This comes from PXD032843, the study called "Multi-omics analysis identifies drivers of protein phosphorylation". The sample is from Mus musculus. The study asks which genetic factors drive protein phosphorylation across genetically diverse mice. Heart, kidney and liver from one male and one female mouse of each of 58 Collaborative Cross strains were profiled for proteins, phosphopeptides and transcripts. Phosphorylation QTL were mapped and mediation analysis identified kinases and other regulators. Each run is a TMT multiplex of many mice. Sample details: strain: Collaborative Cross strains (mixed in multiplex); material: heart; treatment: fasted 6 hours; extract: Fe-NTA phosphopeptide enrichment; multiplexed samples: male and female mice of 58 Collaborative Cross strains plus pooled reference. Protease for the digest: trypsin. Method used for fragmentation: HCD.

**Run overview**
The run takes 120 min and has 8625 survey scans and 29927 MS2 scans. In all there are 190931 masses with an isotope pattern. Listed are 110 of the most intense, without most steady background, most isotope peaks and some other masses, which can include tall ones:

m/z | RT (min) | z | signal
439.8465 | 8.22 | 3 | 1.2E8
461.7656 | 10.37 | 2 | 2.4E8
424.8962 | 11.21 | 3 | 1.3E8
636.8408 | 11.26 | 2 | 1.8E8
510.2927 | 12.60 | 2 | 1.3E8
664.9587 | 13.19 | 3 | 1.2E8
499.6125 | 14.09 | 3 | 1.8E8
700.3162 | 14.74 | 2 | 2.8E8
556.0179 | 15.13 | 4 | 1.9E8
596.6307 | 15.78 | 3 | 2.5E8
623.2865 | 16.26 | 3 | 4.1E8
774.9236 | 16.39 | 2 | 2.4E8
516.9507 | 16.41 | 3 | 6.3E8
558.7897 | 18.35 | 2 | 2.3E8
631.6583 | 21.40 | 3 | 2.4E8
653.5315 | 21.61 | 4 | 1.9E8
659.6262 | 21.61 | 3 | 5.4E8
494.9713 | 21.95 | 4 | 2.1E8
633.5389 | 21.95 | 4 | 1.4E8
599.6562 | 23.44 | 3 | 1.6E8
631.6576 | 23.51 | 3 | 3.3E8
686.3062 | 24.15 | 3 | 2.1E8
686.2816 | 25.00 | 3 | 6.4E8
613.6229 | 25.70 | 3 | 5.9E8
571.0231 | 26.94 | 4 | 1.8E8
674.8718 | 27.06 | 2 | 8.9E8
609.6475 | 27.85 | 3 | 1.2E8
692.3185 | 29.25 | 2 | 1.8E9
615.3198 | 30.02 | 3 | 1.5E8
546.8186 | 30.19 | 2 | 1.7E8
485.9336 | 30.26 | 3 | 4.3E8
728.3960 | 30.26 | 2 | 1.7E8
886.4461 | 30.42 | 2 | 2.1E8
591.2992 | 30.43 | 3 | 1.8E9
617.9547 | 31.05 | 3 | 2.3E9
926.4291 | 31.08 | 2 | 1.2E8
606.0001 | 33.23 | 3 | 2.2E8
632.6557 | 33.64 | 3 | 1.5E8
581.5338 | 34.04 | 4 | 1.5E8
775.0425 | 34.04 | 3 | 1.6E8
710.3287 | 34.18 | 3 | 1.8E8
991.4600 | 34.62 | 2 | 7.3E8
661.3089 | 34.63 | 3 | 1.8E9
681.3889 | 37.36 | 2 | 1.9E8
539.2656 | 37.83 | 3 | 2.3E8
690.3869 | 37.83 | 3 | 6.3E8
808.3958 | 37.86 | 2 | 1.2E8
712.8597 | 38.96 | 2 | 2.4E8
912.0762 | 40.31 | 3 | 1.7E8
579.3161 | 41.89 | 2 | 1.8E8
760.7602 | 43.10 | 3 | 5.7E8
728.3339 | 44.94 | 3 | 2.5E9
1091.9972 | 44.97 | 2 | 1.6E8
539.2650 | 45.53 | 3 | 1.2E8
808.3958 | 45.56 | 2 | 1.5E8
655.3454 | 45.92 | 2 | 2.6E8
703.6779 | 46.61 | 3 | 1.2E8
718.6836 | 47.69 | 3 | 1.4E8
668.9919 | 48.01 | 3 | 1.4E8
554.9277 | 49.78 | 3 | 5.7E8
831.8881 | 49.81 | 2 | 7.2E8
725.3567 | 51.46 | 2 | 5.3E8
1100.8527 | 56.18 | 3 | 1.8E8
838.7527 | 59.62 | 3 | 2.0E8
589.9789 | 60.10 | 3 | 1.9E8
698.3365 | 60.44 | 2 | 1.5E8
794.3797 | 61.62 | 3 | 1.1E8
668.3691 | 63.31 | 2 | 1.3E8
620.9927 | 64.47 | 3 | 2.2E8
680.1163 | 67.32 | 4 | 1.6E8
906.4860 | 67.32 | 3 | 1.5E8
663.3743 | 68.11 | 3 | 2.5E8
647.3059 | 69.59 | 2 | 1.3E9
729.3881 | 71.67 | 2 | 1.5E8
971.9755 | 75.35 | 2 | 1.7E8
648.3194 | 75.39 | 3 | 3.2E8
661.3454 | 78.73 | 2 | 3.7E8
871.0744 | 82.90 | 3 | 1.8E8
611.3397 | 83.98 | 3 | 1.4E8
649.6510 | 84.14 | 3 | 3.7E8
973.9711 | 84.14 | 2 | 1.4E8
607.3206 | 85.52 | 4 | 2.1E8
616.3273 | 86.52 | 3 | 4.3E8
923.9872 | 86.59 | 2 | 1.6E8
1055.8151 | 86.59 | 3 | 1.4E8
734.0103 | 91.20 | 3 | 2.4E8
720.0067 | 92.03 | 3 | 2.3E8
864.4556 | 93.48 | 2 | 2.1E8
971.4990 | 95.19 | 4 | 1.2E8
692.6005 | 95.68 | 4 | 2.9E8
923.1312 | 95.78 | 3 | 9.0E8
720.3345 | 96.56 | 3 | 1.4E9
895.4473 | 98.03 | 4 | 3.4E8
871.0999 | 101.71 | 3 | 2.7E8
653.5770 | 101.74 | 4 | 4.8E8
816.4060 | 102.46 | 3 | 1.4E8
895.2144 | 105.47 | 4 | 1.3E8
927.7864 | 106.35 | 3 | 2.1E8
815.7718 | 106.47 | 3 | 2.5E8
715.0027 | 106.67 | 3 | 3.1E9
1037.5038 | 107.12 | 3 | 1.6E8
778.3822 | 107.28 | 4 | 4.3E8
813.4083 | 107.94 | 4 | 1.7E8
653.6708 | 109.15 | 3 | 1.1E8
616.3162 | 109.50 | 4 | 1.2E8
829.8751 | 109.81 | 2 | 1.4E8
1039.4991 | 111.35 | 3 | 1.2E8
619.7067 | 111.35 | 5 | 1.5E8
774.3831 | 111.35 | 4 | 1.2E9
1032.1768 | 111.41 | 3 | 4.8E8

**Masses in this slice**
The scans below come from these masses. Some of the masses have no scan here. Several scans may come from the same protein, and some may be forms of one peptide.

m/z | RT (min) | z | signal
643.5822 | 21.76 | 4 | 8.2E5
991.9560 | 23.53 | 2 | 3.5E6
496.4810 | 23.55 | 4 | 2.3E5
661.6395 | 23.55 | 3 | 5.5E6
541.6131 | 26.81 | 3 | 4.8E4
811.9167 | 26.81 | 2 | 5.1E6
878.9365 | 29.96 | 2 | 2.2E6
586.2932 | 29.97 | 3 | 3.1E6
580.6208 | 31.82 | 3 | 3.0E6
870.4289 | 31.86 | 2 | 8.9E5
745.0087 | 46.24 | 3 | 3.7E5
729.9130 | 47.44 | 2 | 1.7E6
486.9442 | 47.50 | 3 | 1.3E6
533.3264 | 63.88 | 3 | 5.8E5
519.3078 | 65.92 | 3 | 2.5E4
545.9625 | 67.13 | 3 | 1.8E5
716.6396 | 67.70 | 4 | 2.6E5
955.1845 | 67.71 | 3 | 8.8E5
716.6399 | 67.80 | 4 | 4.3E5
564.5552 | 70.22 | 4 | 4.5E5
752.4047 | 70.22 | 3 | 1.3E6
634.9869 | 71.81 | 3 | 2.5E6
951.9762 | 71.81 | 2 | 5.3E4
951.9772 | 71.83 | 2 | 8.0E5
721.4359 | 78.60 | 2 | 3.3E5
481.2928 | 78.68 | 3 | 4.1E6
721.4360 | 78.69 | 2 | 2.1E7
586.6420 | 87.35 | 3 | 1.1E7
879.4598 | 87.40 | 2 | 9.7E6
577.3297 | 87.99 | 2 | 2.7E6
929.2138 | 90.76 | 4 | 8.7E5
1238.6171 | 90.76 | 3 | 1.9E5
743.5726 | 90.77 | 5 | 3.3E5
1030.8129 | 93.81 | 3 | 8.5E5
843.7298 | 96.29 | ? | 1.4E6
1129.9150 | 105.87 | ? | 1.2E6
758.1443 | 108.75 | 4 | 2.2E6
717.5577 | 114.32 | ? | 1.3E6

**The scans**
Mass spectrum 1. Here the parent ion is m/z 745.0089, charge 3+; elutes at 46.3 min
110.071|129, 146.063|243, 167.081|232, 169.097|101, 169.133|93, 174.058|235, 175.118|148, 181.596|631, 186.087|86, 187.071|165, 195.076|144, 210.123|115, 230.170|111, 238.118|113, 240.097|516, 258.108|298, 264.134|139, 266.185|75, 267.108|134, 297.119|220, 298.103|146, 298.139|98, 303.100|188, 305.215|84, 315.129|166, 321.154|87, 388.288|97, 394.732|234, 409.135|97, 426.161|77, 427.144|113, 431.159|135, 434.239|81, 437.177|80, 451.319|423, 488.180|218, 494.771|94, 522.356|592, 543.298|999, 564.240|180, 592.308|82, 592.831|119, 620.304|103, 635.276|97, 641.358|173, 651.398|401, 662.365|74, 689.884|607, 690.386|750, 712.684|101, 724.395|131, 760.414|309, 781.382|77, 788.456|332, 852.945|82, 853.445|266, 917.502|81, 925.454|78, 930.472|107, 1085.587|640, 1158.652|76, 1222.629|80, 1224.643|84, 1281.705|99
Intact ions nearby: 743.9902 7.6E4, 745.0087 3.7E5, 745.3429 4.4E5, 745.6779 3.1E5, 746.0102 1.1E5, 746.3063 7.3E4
Explained peaks: y1+ +K[TMTpro] at 451.32 | y2+ +A at 522.36 | y3+ +E at 651.40 | y4+ +H at 788.46 | y4++ at 394.73 | y5+ +E at 917.50 | y6++ +A at 494.77 | y7+ +P at 1085.59 | y7++ at 543.30 | y8++ +V at 592.83 | y9+ +P at 1281.71 | y9++ at 641.36 | y10++ +P at 689.88 | b1+ +[Acetyl]-M at 174.06 | b2+ +E at 303.10 | b3+ +Q at 431.16 | b4+ +G at 488.18 | y11-H3PO4++ at 724.40 | y14-H3PO4++ at 852.95 | a1+ at 146.06 | internal PA at 169.10 | internal QG at 186.09 | internal GE at 187.07 | internal EQ-H2O at 240.10 | internal EQ at 258.11 | internal EH at 267.11 | internal EQG-H2O at 297.12 | internal PAE at 298.14 | internal EQG at 315.13 | internal PAEHE at 564.24 | internal PAEHEA at 635.28 | immonium H at 110.07 | whole tag at 305.22 | y10++ isotope at 690.39
Sequences that fit: {"[Acetyl]-MEQGEAS[Phospho]PPVPAEHEAK[TMTpro]": "confident, 99%"}

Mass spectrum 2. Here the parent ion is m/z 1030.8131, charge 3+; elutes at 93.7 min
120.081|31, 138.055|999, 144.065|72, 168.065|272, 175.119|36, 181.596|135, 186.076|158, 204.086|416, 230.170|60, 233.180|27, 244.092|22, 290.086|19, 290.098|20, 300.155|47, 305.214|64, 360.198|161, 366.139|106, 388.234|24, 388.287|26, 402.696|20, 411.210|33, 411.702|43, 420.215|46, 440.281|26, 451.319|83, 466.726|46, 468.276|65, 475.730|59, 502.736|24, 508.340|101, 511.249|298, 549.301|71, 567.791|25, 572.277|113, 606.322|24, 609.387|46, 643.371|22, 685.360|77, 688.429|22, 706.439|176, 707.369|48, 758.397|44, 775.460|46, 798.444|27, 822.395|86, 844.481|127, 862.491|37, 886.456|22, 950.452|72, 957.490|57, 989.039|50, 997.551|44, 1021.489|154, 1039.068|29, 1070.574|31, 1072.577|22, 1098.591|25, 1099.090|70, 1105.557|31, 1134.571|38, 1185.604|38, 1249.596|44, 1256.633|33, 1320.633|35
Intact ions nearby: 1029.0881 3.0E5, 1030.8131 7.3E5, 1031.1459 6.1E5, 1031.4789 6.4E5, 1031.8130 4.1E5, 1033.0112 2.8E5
Explained peaks: y1+ +K[TMTpro] at 451.32 | y2+ +G at 508.34 | y3+ +T at 609.39 | y4+ +P at 706.44 | b2+ +[TMTpro]-PM[Oxidation] at 549.30 | b3+ +G at 606.32 | b4+ +T at 707.37 | b5+ +D at 822.40 | b6+ +Q at 950.45 | b7+ +A at 1021.49 | b8+ +I at 1134.57 | b9+ +D at 1249.60 | b10+ +A at 1320.63 | y4-H2O+ at 688.43 | y5-H3PO4+ at 775.46 | y5-H3PO4++ at 388.23 | y6-H3PO4+ at 862.49 | b4-CH4SO+ at 643.37 | b5-CH4SO+ at 758.40 | b6-CH4SO+ at 886.46 | b7-CH4SO+ at 957.49 | b8-CH4SO+ at 1070.57 | b9-CH4SO+ at 1185.60 | b10-CH4SO+ at 1256.63 | internal SSD at 290.10 | internal AID at 300.16 | immonium F at 120.08 | whole tag at 305.21
Sequences that fit: {"[TMTpro]-PM[Oxidation]GTDQAIDALSSDFTC[Carbamidomethyl]SS[Phospho]PTGK[TMTpro]": "fairly confident, 90%"}

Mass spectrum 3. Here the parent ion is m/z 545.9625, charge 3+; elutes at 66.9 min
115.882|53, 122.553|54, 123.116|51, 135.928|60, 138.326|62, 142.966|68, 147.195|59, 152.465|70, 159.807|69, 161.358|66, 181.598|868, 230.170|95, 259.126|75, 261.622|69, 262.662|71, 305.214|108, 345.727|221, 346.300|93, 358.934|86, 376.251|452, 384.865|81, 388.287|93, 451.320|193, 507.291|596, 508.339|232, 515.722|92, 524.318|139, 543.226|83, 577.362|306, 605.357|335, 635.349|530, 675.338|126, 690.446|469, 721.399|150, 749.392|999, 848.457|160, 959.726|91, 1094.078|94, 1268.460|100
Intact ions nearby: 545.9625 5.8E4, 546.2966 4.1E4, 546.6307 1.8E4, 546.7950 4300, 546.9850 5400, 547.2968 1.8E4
Explained peaks: y1+ +K[TMTpro] at 451.32 | y2+ +G at 508.34 | y3+ +S[Phospho] at 675.34 | b1+ +[TMTpro]-A at 376.25 | b2+ +M at 507.29 | b3+ +Q at 635.35 | b4+ +N at 749.39 | b5+ +V at 848.46 | y3-H3PO4+ at 577.36 | y4-H3PO4+ at 690.45 | y4-H3PO4++ at 345.73 | a4+ at 721.40 | whole tag at 305.21
Sequences that fit: {"[TMTpro]-AMQNVLS[Phospho]GK[TMTpro]": "confident, 99%"}

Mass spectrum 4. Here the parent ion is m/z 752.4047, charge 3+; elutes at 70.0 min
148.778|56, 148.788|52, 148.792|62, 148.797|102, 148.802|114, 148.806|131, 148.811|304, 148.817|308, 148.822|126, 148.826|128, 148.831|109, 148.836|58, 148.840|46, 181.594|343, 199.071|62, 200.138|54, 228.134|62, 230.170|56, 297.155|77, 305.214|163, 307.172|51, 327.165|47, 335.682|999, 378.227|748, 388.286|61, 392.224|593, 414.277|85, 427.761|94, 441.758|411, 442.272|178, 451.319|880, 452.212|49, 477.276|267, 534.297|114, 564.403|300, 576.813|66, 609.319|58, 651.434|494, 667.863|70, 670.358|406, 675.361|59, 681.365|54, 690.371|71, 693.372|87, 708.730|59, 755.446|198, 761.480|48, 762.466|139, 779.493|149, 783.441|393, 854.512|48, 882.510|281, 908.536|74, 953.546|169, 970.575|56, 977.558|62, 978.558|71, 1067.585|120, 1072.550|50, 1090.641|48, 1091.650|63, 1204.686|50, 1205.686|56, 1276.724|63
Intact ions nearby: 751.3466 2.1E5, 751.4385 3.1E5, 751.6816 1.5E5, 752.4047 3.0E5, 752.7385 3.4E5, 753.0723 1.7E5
Explained peaks: y1+ +K[TMTpro] at 451.32 | y2+ +L at 564.40 | y3+ +S at 651.43 | y4+ +Q at 779.49 | y5+ +E at 908.54 | b1+ +[TMTpro]-H at 442.27 | b4++ +GGG at 307.17 | b5+ +G at 670.36 | b5++ at 335.68 | b6+ +I at 783.44 | b6++ at 392.22 | b7+ +V at 882.51 | b7++ at 441.76 | b8+ +A at 953.55 | b8++ at 477.28 | b9+ +N at 1067.59 | b9++ at 534.30 | y4-H2O+ at 761.48 | y4-NH3+ at 762.47 | y6-H3PO4+ at 977.56 | y7-H3PO4+ at 1090.64 | y8-H3PO4+ at 1204.69 | a1+ at 414.28 | a6+ at 755.45 | a7+ at 854.51 | internal NL-CO at 200.14 | internal NL at 228.13 | whole tag at 305.21 | y6-H3PO4+ isotope at 978.56 | y7-H3PO4+ isotope at 1091.65 | y8-H3PO4+ isotope at 1205.69
Sequences that fit: {"[TMTpro]-HGGGGIVANLS[Phospho]EQSLK[TMTpro]": "confident, 99%"}

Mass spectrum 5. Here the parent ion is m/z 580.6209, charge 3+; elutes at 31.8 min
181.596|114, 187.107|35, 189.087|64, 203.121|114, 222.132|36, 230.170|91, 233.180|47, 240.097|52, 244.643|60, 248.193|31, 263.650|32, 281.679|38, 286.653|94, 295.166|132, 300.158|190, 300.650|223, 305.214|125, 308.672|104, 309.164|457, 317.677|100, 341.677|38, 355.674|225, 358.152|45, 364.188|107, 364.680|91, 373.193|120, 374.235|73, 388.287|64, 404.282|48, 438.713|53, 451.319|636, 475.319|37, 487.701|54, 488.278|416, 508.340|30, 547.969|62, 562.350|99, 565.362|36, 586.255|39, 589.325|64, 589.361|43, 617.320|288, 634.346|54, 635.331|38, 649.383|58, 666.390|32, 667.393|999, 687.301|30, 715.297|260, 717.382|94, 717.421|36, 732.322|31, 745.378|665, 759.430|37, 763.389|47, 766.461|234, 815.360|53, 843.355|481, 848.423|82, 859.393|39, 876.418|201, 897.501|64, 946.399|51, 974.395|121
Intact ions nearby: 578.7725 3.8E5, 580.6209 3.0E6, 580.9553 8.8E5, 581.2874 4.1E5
Explained peaks: y1+ +K[TMTpro] at 451.32 | y3+ +SE at 667.39 | y4+ +V at 766.46 | y5+ +M at 897.50 | b2+ +[TMTpro]-S[Phospho]N at 586.26 | b3+ +E at 715.30 | b4+ +Q at 843.36 | b5+ +M at 974.40 | y2-H2O+ at 562.35 | y2-H2O++ at 281.68 | y3-H2O+ at 649.38 | b2-H3PO4+ at 488.28 | b3-H3PO4+ at 617.32 | b4-H3PO4+ at 745.38 | b5-H3PO4+ at 876.42 | a3+ at 687.30 | a4+ at 815.36 | a5+ at 946.40 | internal VS at 187.11 | whole tag at 305.21
Sequences that fit: {"[TMTpro]-S[Phospho]NEQMVSEK[TMTpro]": "confident, 99%"}

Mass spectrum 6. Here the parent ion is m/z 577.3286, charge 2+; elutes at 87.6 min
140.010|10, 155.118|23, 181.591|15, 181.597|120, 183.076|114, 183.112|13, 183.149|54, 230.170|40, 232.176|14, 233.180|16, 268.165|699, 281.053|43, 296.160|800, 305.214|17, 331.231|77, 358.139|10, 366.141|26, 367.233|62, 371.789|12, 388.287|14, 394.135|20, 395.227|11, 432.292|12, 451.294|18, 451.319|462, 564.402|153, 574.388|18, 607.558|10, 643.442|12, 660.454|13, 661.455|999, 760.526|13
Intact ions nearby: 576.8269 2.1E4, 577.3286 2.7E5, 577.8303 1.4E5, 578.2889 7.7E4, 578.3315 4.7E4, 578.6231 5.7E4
Explained peaks: y1+ +K[TMTpro] at 451.32 | y2+ +L at 564.40 | y3+ +P at 661.46 | y4+ +V at 760.53 | b2+ +[Acetyl]-AS[Phospho] at 281.05 | b3+ +L at 394.14 | y3-H2O+ at 643.44 | b2-H3PO4+ at 183.08 | b3-H3PO4+ at 296.16 | b4-H3PO4+ at 395.23 | a3+ at 366.14 | whole tag at 305.21
Sequences that fit: {"[Acetyl]-AS[Phospho]LVPLK[TMTpro]": "confident, 99%"}

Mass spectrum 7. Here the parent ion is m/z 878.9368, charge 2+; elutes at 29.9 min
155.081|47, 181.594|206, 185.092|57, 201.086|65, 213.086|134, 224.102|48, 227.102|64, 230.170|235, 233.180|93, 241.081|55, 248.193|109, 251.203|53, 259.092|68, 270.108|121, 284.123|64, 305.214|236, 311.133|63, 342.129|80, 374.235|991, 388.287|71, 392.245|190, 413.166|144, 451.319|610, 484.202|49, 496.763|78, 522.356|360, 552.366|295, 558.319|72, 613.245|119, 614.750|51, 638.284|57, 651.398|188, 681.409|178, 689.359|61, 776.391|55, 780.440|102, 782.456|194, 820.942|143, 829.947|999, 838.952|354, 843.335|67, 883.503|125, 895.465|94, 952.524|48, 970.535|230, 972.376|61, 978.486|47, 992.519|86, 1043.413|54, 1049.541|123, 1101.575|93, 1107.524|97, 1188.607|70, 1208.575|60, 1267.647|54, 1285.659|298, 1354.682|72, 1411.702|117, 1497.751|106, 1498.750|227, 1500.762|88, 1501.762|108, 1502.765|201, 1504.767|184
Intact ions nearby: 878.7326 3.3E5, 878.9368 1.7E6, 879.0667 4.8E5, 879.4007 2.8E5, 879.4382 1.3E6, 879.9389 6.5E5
Explained peaks: y1+ +K[TMTpro] at 451.32 | y2+ +T at 552.37 | y3+ +E at 681.41 | y4+ +T at 782.46 | y5+ +T at 883.50 | y6+ +S at 970.54 | y7+ +M at 1101.58 | y8+ +S at 1188.61 | y9+ +P at 1285.66 | y6-H2O+ at 952.52 | y9-H2O+ at 1267.65 | b3-H3PO4+ at 558.32 | b3-H2O+ at 638.28 | b4-H3PO4+ at 689.36 | b5-H3PO4+ at 776.39 | b7-H3PO4+ at 978.49 | b8-H3PO4+ at 1107.52 | b9-H3PO4+ at 1208.58 | p-H3PO4++ at 829.95 | whole tag at 305.21
Sequences that fit: {"[TMTpro]-S[Phospho]PSMSTTETK[TMTpro]": "confident, 99%"}

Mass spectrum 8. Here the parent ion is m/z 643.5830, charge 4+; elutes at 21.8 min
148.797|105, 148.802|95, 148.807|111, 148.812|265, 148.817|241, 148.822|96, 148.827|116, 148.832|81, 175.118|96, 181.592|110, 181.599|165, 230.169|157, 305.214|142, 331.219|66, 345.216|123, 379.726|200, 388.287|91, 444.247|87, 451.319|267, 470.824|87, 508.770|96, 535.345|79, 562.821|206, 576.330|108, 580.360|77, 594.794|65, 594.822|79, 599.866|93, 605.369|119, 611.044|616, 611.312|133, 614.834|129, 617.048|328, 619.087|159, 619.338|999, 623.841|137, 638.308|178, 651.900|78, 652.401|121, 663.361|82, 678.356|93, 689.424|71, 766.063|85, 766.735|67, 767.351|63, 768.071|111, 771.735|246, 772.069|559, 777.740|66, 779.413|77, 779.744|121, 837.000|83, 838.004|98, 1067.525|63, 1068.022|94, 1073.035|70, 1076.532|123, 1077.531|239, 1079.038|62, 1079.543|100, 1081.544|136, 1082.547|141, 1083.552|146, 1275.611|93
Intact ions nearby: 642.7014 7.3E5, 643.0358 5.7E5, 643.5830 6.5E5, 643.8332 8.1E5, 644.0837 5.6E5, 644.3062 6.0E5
Explained peaks: y1+ +K[TMTpro] at 451.32 | y3++ +GK[TMTpro] at 470.82 | y4++ +E at 535.35 | y5++ +E at 599.87 | b3+ +[TMTpro]-RVE at 689.42 | b3++ at 345.22 | b4-H3PO4++ at 379.73 | b5-H3PO4++ at 444.25 | b6-H3PO4++ at 508.77 | b9-H3PO4+ at 1275.61 | b9-H3PO4++ at 638.31 | b11-H3PO4++ at 767.35 | p-H3PO4++++ at 619.09 | whole tag at 305.21
Sequences that fit: {"[TMTpro]-RVES[Phospho]EESGDEEGK[TMTpro]K[TMTpro]": "confident, 99%"}

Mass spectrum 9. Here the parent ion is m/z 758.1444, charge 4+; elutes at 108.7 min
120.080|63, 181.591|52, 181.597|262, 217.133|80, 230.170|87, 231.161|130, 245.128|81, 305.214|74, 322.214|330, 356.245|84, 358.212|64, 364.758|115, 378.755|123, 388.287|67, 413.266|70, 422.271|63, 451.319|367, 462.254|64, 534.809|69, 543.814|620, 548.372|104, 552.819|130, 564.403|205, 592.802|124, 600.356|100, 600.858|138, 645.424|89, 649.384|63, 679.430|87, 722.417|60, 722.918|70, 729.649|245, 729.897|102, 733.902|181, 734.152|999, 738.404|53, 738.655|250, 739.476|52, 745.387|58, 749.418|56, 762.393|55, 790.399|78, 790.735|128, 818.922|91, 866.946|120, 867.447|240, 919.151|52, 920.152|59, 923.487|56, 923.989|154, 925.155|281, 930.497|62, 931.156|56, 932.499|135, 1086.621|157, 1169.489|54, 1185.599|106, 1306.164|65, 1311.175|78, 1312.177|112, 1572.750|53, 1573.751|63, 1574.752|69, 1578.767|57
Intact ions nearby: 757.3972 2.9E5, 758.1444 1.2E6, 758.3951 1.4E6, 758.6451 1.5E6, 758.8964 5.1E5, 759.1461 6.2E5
Explained peaks: y23++ at 1306.16 | b12-NH3++ at 866.95 | immonium F at 120.08 | whole tag at 305.21 | b12-NH3++ isotope at 867.45
Sequences that fit: {"[TMTpro]-LGELPSWIMM[Oxidation]RDFTPSGIAGAFRR picked at isotope +1": "doubtful, 30%", "[TMTpro]-LGELPSWIM[Oxidation]MRDFTPSGIAGAFRR picked at isotope +1": "doubtful, 30%", "[TMTpro]-GALPC[Carbamidomethyl]ELDQM[Oxidation]HPGPDRPETRK[TMTpro] picked at isotope +1": "doubtful, 5%"}

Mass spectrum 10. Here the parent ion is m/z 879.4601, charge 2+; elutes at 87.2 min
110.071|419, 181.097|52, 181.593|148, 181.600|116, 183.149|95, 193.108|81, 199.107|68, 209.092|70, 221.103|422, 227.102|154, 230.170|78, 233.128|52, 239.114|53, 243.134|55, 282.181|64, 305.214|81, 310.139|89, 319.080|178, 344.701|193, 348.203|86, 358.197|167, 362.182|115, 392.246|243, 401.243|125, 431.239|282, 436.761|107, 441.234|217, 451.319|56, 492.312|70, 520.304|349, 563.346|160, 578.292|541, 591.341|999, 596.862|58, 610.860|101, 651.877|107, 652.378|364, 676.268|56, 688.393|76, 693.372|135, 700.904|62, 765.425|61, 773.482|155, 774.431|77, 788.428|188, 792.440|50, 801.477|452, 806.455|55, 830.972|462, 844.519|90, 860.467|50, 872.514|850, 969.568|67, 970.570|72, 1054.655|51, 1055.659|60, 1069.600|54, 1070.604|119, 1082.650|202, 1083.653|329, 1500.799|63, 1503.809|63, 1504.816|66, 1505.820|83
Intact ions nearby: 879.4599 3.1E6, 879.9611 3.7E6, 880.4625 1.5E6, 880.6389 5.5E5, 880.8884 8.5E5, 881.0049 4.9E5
Explained peaks: y3+ +PEL at 358.20 | y5+ +HT[Phospho] at 676.27 | b1+ +[TMTpro]-S at 392.25 | b2+ +Q at 520.30 | b3+ +A at 591.34 | b4+ +P at 688.39 | b5+ +L at 801.48 | b6+ +A at 872.51 | b7+ +P at 969.57 | b8+ +I at 1082.65 | y2-H2O+ at 243.13 | y4-H3PO4+ at 441.23 | y5-H3PO4+ at 578.29 | y7-H3PO4+ at 788.43 | y10-H3PO4+ at 1069.60 | b10-H3PO4++ at 651.88 | a2+ at 492.31 | a3+ at 563.35 | a5+ at 773.48 | a6+ at 844.52 | a8+ at 1054.66 | internal PE-CO at 199.11 | internal PE-H2O at 209.09 | internal PE at 227.10 | internal APL at 282.18 | internal HT[Phospho] at 319.08 | internal PIH at 348.20 | immonium H at 110.07 | whole tag at 305.21 | b7+ isotope at 970.57 | a8+ isotope at 1055.66
Sequences that fit: {"[TMTpro]-SQAPLAPIHT[Phospho]PEL": "confident, 99%"}

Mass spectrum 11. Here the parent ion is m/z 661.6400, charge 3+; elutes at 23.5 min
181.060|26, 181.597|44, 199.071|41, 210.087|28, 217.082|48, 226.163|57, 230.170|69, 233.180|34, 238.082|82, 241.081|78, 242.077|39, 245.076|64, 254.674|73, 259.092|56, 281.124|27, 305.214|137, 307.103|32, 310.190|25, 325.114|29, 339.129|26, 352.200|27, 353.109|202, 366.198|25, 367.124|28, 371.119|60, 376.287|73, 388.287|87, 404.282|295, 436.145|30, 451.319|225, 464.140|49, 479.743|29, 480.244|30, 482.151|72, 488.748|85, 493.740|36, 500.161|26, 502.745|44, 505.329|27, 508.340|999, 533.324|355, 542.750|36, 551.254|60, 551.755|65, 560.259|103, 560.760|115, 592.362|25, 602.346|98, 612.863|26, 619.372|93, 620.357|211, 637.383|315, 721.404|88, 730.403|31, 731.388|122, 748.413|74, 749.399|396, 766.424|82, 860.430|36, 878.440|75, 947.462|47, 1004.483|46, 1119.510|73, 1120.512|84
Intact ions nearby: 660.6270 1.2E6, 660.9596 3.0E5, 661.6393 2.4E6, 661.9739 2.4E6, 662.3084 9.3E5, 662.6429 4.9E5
Explained peaks: y1+ +K[TMTpro] at 451.32 | y1++ at 226.16 | y2+ +G at 508.34 | y2++ at 254.67 | y3+ +E at 637.38 | y4+ +E at 766.42 | b1+ +[TMTpro]-V at 404.28 | b2+ +E at 533.32 | b3+ +S at 620.36 | b4+ +E at 749.40 | b5+ +E at 878.44 | y3-H2O+ at 619.37 | y3-H2O++ at 310.19 | y4-H2O+ at 748.41 | b3-H2O+ at 602.35 | b4-H2O+ at 731.39 | b5-H2O+ at 860.43 | b6-H3PO4+ at 947.46 | b7-H3PO4+ at 1004.48 | b8-H3PO4+ at 1119.51 | a1+ at 376.29 | a2+ at 505.33 | a3+ at 592.36 | a4+ at 721.40 | internal ES-H2O at 199.07 | internal ES at 217.08 | internal EE-H2O at 241.08 | internal DE at 245.08 | internal EE at 259.09 | whole tag at 305.21 | b8-H3PO4+ isotope at 1120.51
Sequences that fit: {"[TMTpro]-VESEES[Phospho]GDEEGK[TMTpro]": "confident, 99%"}

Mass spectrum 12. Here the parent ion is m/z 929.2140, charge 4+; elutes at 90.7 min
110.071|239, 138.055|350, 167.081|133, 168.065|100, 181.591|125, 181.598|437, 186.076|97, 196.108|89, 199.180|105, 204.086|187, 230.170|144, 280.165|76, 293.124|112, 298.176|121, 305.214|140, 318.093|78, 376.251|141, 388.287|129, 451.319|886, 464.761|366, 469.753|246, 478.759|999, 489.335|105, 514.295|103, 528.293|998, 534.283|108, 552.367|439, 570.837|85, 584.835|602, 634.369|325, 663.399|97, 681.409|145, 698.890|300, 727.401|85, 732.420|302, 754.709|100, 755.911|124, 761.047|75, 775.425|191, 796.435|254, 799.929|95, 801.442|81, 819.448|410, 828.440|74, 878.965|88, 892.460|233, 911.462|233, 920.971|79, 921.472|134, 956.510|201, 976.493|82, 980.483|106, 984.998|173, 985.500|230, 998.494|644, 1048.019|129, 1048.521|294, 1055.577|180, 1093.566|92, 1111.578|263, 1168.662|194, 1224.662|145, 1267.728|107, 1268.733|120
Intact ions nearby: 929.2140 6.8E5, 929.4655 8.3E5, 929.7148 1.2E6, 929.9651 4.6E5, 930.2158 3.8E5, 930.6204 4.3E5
Explained peaks: y1+ +K[TMTpro] at 451.32 | y2+ +T at 552.37 | y3+ +E at 681.41 | y4+ +D at 796.44 | y5+ +D at 911.46 | y6+ +S at 998.49 | y7+ +L at 1111.58 | y8+ +L at 1224.66 | b1+ +[TMTpro]-A at 376.25 | b2+ +L at 489.34 | b4+ +QD at 732.42 | b5+ +S at 819.45 | b6+ +H at 956.51 | b6++ at 478.76 | b7+ +V at 1055.58 | b7++ at 528.29 | b8+ +I at 1168.66 | b8++ at 584.84 | b9+ +V at 1267.73 | b9++ at 634.37 | b10++ +E at 698.89 | b11++ +G at 727.40 | b12++ +G at 755.91 | b15++ +SGE at 892.46 | b16++ +G at 920.97 | b17++ +Q at 985.00 | y3-H2O+ at 663.40 | y6-H2O+ at 980.48 | y7-H2O+ at 1093.57 | b5-H2O+ at 801.44 | b6-H2O++ at 469.75 | b17-NH3++ at 976.49 | b19-H3PO4++ at 1048.02 | internal PSL-H2O at 280.17 | internal PSL at 298.18 | internal SDD at 318.09 | immonium H at 110.07 | whole tag at 305.21 | b16++ isotope at 921.47 | b17++ isotope at 985.50 | b19-H3PO4++ isotope at 1048.52 | b9+ isotope at 1268.73
Sequences that fit: {"[TMTpro]-ALQDSHVIVEGGSGEGQGS[Phospho]PSLLLSDDETK[TMTpro]": "fairly confident, 90%", "[TMTpro]-ALQDSHVIVEGGSGEGQGSPS[Phospho]LLLSDDETK[TMTpro]": "doubtful, 5%"}
Localization is not certain.

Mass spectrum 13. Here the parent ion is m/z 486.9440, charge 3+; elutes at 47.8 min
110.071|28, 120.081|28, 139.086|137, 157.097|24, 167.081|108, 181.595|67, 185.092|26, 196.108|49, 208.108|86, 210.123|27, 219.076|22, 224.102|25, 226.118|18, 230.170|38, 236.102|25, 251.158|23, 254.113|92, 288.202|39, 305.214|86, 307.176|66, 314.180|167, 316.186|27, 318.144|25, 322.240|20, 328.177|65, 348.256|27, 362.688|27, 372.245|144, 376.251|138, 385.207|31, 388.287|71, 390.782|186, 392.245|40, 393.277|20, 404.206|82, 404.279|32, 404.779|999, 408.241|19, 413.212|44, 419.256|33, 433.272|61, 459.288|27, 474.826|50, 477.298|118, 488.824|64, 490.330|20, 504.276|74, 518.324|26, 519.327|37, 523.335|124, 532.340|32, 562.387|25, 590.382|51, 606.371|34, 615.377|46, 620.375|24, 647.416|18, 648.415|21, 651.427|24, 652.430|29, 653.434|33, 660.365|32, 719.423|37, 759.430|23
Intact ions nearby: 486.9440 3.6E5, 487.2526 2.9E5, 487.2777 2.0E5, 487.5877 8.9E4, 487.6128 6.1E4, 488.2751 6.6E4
Explained peaks: y3+ +PSL at 316.19 | b1+ +[TMTpro]-A at 376.25 | b2++ +K[TMTpro] at 404.78 | b4++ +PA at 488.82 | y4-H3PO4+ at 385.21 | b5-H3PO4++ at 523.34 | b7-H3PO4++ at 615.38 | a1+ at 348.26 | whole tag at 305.21
Sequences that fit: {"[TMTpro]-AK[TMTpro]PAS[Phospho]PSL": "fairly confident, 95%"}

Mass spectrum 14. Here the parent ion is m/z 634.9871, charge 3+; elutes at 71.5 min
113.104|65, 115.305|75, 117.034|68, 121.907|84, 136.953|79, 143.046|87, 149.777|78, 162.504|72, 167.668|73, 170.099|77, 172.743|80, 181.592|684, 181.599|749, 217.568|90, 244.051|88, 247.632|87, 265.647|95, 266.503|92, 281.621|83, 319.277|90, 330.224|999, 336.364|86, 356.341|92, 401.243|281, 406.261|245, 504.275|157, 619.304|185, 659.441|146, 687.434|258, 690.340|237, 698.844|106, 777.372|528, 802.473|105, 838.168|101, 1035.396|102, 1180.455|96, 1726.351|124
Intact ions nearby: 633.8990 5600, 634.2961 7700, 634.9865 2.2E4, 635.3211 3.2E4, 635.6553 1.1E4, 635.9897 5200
Explained peaks: y4+ at 504.28 | y5+ +D at 619.30 | y6+ +A at 690.34 | y7+ +S at 777.37 | b1+ +[TMTpro]-T at 406.26 | b4-H3PO4+ at 687.43
Sequences that fit: {"[TMTpro]-TVS[Phospho]LNNLSADEVTR": "fairly confident, 90%"}

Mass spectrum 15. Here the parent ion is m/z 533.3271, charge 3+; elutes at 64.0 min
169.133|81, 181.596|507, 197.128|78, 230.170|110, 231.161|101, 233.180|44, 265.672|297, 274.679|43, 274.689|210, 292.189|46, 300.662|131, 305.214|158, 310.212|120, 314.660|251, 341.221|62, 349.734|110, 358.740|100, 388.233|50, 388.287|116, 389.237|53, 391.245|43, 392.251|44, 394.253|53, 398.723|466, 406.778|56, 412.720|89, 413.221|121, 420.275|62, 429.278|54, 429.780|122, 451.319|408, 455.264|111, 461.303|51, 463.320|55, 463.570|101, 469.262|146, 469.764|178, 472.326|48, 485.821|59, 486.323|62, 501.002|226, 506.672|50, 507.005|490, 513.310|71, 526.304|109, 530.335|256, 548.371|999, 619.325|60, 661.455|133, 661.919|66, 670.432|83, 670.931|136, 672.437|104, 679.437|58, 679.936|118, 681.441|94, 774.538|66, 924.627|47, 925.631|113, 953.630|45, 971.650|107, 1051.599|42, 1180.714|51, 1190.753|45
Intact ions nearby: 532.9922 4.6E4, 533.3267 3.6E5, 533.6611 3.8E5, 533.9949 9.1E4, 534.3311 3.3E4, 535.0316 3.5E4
Explained peaks: y1+ +K[TMTpro] at 451.32 | y2+ +P at 548.37 | y2++ at 274.69 | y3+ +L at 661.46 | y4+ +L at 774.54 | b1++ +[TMTpro]-R at 231.16 | b2++ +S[Phospho] at 314.66 | b4++ +PV at 412.72 | b5++ +L at 469.26 | y6-NH3+ at 953.63 | b2-H3PO4+ at 530.34 | b2-H3PO4++ at 265.67 | b5-H3PO4++ at 420.28 | internal PVL at 310.21 | whole tag at 305.21
Sequences that fit: {"[TMTpro]-RS[Phospho]PVLLPK[TMTpro]": "confident, 99%"}

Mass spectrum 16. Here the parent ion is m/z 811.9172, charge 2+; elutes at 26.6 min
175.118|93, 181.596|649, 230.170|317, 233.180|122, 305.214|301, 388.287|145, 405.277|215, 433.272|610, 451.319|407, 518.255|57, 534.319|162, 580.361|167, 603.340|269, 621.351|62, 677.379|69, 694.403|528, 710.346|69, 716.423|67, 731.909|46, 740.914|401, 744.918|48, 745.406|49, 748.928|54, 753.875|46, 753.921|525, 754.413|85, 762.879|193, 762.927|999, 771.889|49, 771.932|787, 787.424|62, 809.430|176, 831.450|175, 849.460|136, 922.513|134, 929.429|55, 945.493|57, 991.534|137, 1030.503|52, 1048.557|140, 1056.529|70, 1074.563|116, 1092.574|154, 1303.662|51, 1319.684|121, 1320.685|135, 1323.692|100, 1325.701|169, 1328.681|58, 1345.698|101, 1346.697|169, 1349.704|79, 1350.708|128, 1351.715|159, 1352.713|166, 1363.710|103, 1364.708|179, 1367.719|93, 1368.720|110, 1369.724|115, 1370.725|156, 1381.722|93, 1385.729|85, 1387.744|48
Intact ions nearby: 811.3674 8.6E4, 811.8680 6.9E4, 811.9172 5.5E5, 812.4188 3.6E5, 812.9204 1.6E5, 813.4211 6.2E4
Explained peaks: y1+ +K[TMTpro] at 451.32 | y2+ +E at 580.36 | y3+ +N at 694.40 | y4+ +D at 809.43 | y5+ +L at 922.51 | b1+ +[TMTpro]-Q at 433.27 | b2+ +T at 534.32 | b5+ +S[Phospho]LD at 929.43 | y3-NH3+ at 677.38 | y6-H3PO4+ at 991.53 | y7-H3PO4+ at 1092.57 | b3-H3PO4+ at 603.34 | b4-H3PO4+ at 716.42 | b5-H3PO4+ at 831.45 | b6-H3PO4+ at 945.49 | a1+ at 405.28 | p-H3PO4++ at 762.93 | whole tag at 305.21
Sequences that fit: {"[TMTpro]-QTS[Phospho]LDNEK[TMTpro]": "confident, 99%"}

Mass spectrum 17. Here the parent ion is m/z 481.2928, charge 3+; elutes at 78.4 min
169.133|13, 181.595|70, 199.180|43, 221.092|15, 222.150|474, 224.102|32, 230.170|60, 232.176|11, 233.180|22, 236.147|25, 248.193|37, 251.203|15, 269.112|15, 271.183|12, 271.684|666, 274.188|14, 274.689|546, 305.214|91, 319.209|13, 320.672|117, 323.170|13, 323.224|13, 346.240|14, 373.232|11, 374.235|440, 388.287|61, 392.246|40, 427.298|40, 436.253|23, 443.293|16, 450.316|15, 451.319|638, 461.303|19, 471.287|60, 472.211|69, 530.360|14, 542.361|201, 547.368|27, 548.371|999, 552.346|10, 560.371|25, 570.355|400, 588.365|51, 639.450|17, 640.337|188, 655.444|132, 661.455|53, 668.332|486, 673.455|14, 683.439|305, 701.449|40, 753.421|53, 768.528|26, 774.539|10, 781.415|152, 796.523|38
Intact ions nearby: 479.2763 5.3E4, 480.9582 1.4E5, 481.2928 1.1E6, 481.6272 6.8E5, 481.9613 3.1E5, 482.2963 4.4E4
Compared with scan 15, the neutral mass is about 156.10 Da lighter. Recurring here: scan 15's y1+, y2+, y2++, y3+ and y4+.
Explained peaks: y1+ +K[TMTpro] at 451.32 | y2+ +P at 548.37 | y2++ at 274.69 | y3+ +L at 661.46 | y4+ +L at 774.54 | b1+ +[TMTpro]-S[Phospho] at 472.21 | b3+ +PV at 668.33 | b4+ +L at 781.42 | y2-H2O+ at 530.36 | b2-H3PO4+ at 471.29 | b3-H3PO4+ at 570.36 | b4-H3PO4+ at 683.44 | b5-H3PO4+ at 796.52 | a3+ at 640.34 | a4+ at 753.42 | whole tag at 305.21
Sequences that fit: {"[TMTpro]-S[Phospho]PVLLPK[TMTpro]": "confident, 99%"}

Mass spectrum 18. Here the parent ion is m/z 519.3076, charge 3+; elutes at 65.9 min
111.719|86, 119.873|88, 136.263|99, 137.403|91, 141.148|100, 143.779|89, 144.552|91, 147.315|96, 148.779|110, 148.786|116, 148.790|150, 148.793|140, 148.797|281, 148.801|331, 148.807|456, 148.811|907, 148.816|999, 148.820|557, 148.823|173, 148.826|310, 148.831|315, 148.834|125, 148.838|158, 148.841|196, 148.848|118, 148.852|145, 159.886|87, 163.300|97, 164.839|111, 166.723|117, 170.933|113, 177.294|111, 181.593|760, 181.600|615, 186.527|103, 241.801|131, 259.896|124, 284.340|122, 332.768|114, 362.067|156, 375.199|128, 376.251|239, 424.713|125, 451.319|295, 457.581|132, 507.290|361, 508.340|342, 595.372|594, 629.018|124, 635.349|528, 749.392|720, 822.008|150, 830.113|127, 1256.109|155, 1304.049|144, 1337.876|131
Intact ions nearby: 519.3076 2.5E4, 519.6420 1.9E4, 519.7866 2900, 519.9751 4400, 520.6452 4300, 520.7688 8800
Compared with scan 3, the neutral mass is about 79.96 Da lighter. Shared peaks include scan 3's b1+, b2+, b3+, b4+, y1+ and y2+. Moved by the same mass: scan 3's y3+ to 595.37.
Explained peaks: y1+ +K[TMTpro] at 451.32 | y2+ +G at 508.34 | y3+ +S at 595.37 | b1+ +[TMTpro]-A at 376.25 | b2+ +M at 507.29 | b3+ +Q at 635.35 | b4+ +N at 749.39
Sequences that fit: {"[TMTpro]-AMQNVLSGK[TMTpro]": "confident, 99%"}

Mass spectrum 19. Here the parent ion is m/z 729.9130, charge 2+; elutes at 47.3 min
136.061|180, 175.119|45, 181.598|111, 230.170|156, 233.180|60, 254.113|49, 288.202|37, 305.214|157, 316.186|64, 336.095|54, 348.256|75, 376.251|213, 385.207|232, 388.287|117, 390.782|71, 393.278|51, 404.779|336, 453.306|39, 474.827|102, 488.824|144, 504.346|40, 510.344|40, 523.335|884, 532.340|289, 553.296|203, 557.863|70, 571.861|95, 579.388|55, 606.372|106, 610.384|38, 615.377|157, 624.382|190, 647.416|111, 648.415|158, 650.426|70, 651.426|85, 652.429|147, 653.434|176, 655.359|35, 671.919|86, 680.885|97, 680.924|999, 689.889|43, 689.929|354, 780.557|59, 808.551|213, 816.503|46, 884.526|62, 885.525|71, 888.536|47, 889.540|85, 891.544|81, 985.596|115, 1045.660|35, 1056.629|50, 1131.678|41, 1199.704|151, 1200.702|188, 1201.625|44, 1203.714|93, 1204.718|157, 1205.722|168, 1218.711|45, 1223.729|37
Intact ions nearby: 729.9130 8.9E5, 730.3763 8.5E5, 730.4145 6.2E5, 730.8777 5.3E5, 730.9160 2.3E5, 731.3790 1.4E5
The same neutral mass as scan 13, in a different charge state and at about the same time. Recurring here: scan 13's b1+, b4++ and y3+.
Explained peaks: y3+ +PSL at 316.19 | b1+ +[TMTpro]-A at 376.25 | b2+ +K[TMTpro] at 808.55 | b4++ +PA at 488.82 | y4-H3PO4+ at 385.21 | y6-H3PO4+ at 553.30 | y7-H3PO4+ at 985.60 | b5-H3PO4+ at 1045.66 | b5-H3PO4++ at 523.34 | b6-H3PO4++ at 571.86 | b7-H3PO4++ at 615.38 | b7-H2O++ at 655.36 | a1+ at 348.26 | a2+ at 780.56 | p-H3PO4++ at 680.92 | internal PAS[Phospho] at 336.10 | whole tag at 305.21
Sequences that fit: {"[TMTpro]-AK[TMTpro]PAS[Phospho]PSL": "confident, 99%"}

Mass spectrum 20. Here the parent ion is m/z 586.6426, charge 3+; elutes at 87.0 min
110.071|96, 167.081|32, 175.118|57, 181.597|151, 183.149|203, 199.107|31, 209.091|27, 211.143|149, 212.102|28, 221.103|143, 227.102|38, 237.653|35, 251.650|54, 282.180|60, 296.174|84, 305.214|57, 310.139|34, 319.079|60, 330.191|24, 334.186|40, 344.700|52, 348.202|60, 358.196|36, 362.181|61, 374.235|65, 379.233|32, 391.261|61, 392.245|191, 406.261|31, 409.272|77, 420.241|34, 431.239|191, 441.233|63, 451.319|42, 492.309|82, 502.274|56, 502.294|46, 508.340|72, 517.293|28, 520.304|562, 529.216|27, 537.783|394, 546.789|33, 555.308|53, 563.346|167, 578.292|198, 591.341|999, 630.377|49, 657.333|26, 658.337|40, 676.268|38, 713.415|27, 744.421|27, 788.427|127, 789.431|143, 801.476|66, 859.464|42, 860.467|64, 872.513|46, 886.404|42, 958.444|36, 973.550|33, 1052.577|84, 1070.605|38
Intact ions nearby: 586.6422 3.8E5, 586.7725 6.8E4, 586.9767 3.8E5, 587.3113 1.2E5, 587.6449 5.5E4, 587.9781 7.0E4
Same neutral mass as scan 10, in a different charge state and at about the same time. Shared peaks include scan 10's b1+, b2+, b3+, b5+, b6+, y3+ and y5+.
Explained peaks: y3+ +PEL at 358.20 | y5+ +HT[Phospho] at 676.27 | y7+ +PI at 886.40 | b1+ +[TMTpro]-S at 392.25 | b2+ +Q at 520.30 | b3+ +A at 591.34 | b5+ +PL at 801.48 | b6+ +A at 872.51 | y4-H3PO4+ at 441.23 | y5-H3PO4+ at 578.29 | y7-H3PO4+ at 788.43 | y8-H3PO4+ at 859.46 | b2-H2O+ at 502.29 | a2+ at 492.31 | a3+ at 563.35 | internal PL-CO at 183.15 | internal PE-CO at 199.11 | internal PE-H2O at 209.09 | internal PL at 211.14 | internal PE at 227.10 | internal APL at 282.18 | internal HT[Phospho] at 319.08 | internal PIH at 348.20 | internal PLAP at 379.23 | internal PIHT[Phospho] at 529.22 | immonium H at 110.07 | whole tag at 305.21
Sequences that fit: {"[TMTpro]-SQAPLAPIHT[Phospho]PEL": "confident, 99%"}

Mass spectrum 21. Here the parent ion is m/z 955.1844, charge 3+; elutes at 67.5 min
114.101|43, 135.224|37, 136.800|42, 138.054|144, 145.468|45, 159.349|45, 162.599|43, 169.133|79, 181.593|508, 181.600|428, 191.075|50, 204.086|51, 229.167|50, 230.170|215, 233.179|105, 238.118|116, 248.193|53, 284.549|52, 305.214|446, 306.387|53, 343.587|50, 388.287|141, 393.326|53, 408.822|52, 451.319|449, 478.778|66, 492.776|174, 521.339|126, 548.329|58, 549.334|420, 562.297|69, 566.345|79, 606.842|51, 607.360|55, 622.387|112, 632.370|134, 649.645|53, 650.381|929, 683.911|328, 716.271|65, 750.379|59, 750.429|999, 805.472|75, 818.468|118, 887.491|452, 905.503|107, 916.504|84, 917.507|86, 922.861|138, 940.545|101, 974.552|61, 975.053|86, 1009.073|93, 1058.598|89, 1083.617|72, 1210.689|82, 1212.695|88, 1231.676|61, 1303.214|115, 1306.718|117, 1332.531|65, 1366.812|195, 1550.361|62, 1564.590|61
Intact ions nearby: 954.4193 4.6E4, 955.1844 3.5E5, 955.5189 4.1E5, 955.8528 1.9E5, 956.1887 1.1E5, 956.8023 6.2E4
Explained peaks: y1+ +K[TMTpro] at 451.32 | y2+ +D at 566.35 | y4+ +PS at 750.43 | y7+ +PSK[TMTpro] at 1366.81 | y7++ at 683.91 | b2+ +[TMTpro]-PF at 549.33 | b3+ +T at 650.38 | b5+ +PA at 818.47 | y2-H2O+ at 548.33 | y13-H3PO4++ at 974.55 | y15-H3PO4++ at 1058.60 | b3-H2O+ at 632.37 | b6-H3PO4+ at 887.49 | b8-H3PO4+ at 1083.62 | a2+ at 521.34 | a3+ at 622.39 | internal PSK[TMTpro]PSD at 916.50 | whole tag at 305.21 | internal PSK[TMTpro]PSD isotope at 917.51 | y13-H3PO4++ isotope at 975.05
Sequences that fit: {"[TMTpro]-PFTPAS[Phospho]PVQSTPSK[TMTpro]PSDK[TMTpro]": "fairly confident, 95%"}

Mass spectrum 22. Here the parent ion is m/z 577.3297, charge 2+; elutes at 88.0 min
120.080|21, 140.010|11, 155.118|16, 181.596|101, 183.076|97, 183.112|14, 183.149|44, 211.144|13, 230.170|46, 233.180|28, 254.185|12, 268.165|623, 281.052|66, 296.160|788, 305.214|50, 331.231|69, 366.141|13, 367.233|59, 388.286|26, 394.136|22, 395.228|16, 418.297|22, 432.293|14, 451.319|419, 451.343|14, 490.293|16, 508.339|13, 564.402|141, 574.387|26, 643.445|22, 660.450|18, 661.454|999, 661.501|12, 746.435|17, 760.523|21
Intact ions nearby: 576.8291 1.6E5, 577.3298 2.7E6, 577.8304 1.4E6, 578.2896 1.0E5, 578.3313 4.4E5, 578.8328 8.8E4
The same precursor as scan 6 and at about the same time. Shared peaks include scan 6's b2+, b3+, y1+, y2+, y3+ and y4+.
Explained peaks: y1+ +K[TMTpro] at 451.32 | y2+ +L at 564.40 | y3+ +P at 661.45 | y4+ +V at 760.52 | b2+ +[Acetyl]-AS[Phospho] at 281.05 | b3+ +L at 394.14 | y3-H2O+ at 643.45 | b2-H3PO4+ at 183.08 | b3-H3PO4+ at 296.16 | b4-H3PO4+ at 395.23 | a3+ at 366.14 | internal PL-CO at 183.15 | internal PL at 211.14 | whole tag at 305.21
Sequences that fit: {"[Acetyl]-AS[Phospho]LVPLK[TMTpro]": "confident, 99%"}

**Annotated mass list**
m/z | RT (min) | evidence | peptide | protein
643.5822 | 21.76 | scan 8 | [TMTpro]-RVES[Phospho]EESGDEEGK[TMTpro]K[TMTpro] | Ppp1r7
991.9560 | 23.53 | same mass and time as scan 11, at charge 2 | [TMTpro]-VESEES[Phospho]GDEEGK[TMTpro] | Ppp1r7
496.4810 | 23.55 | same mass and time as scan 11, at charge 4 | [TMTpro]-VESEES[Phospho]GDEEGK[TMTpro] | Ppp1r7
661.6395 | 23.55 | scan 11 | [TMTpro]-VESEES[Phospho]GDEEGK[TMTpro] | Ppp1r7
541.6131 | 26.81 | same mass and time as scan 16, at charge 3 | [TMTpro]-QTS[Phospho]LDNEK[TMTpro] | Bicd2
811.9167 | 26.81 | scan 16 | [TMTpro]-QTS[Phospho]LDNEK[TMTpro] | Bicd2
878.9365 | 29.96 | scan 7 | [TMTpro]-S[Phospho]PSMSTTETK[TMTpro] | Cast
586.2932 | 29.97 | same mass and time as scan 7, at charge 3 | [TMTpro]-S[Phospho]PSMSTTETK[TMTpro] | Cast
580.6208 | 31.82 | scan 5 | [TMTpro]-S[Phospho]NEQMVSEK[TMTpro] | Cast
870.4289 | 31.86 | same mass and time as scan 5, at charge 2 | [TMTpro]-S[Phospho]NEQMVSEK[TMTpro] | Cast
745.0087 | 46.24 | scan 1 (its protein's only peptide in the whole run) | [Acetyl]-MEQGEAS[Phospho]PPVPAEHEAK[TMTpro] | Arhgef10 (rests on one peptide)
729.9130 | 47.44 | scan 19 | [TMTpro]-AK[TMTpro]PAS[Phospho]PSL | Bicd2
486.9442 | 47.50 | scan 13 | [TMTpro]-AK[TMTpro]PAS[Phospho]PSL | Bicd2
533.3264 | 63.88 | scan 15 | [TMTpro]-RS[Phospho]PVLLPK[TMTpro] | Bicd2
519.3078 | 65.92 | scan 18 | [TMTpro]-AMQNVLSGK[TMTpro] | Ndufa2
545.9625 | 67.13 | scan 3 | [TMTpro]-AMQNVLS[Phospho]GK[TMTpro] | Ndufa2
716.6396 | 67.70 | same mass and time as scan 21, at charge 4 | [TMTpro]-PFTPAS[Phospho]PVQSTPSK[TMTpro]PSDK[TMTpro] | Cast
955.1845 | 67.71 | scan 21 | [TMTpro]-PFTPAS[Phospho]PVQSTPSK[TMTpro]PSDK[TMTpro] | Cast
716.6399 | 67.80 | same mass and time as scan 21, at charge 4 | [TMTpro]-PFTPAS[Phospho]PVQSTPSK[TMTpro]PSDK[TMTpro] | Cast
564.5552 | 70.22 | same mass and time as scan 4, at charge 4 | [TMTpro]-HGGGGIVANLS[Phospho]EQSLK[TMTpro] | Ppp1r7
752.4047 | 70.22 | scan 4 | [TMTpro]-HGGGGIVANLS[Phospho]EQSLK[TMTpro] | Ppp1r7
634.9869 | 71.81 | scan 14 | [TMTpro]-TVS[Phospho]LNNLSADEVTR | Ndufa2
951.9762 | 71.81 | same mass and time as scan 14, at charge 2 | [TMTpro]-TVS[Phospho]LNNLSADEVTR | Ndufa2
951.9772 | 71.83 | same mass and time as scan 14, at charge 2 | [TMTpro]-TVS[Phospho]LNNLSADEVTR | Ndufa2
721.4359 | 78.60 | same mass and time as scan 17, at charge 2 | [TMTpro]-S[Phospho]PVLLPK[TMTpro] | Bicd2
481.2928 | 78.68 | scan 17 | [TMTpro]-S[Phospho]PVLLPK[TMTpro] | Bicd2
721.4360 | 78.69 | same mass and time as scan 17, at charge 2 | [TMTpro]-S[Phospho]PVLLPK[TMTpro] | Bicd2
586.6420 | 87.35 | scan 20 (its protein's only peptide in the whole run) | [TMTpro]-SQAPLAPIHT[Phospho]PEL | Popdc2 (rests on one peptide)
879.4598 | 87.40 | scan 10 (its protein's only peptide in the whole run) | [TMTpro]-SQAPLAPIHT[Phospho]PEL | Popdc2 (rests on one peptide)
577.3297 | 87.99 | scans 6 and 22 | [Acetyl]-AS[Phospho]LVPLK[TMTpro] | Atp5mf
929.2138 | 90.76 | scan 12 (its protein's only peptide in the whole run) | [TMTpro]-ALQDSHVIVEGGSGEGQGS[Phospho]PSLLLSDDETK[TMTpro] (site uncertain) | Tbc1d9b (rests on one peptide)
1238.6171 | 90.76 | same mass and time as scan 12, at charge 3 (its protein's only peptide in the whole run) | [TMTpro]-ALQDSHVIVEGGSGEGQGS[Phospho]PSLLLSDDETK[TMTpro] (site uncertain) | Tbc1d9b (rests on one peptide)
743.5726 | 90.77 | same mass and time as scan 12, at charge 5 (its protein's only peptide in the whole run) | [TMTpro]-ALQDSHVIVEGGSGEGQGS[Phospho]PSLLLSDDETK[TMTpro] (site uncertain) | Tbc1d9b (rests on one peptide)
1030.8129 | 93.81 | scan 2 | [TMTpro]-PM[Oxidation]GTDQAIDALSSDFTC[Carbamidomethyl]SS[Phospho]PTGK[TMTpro] | Cast
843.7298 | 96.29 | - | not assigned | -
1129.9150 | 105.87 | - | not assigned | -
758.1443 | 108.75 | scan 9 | [TMTpro]-LGELPSWIMM[Oxidation]RDFTPSGIAGAFRR picked at isotope +1 (only a guess) | Atp5mf, if the peptide is right
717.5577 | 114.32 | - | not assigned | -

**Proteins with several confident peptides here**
- Scans 2, 5, 7 and 21: 4 peptides of Calpastatin (Cast, P51125). These scans cover residues 81-90, 165-173, 214-231 and 306-328 of its 788 residues.
- Scans 3, 14 and 18: 2 peptides of NADH dehydrogenase [ubiquinone] 1 alpha subcomplex subunit 2 (Ndufa2, Q9CQ75). These scans cover residues 76-98 of its 99 residues.
- Scans 4, 8 and 11: 3 peptides of Protein phosphatase 1 regulatory subunit 7 (Ppp1r7, Q3UM45). These scans cover residues 21-50 of its 361 residues.
- Scans 13, 15, 16, 17 and 19: 4 peptides of Protein bicaudal D homolog 2 (Bicd2, Q921C5). These scans cover residues 409-416, 577-584 and 813-820 of its 820 residues.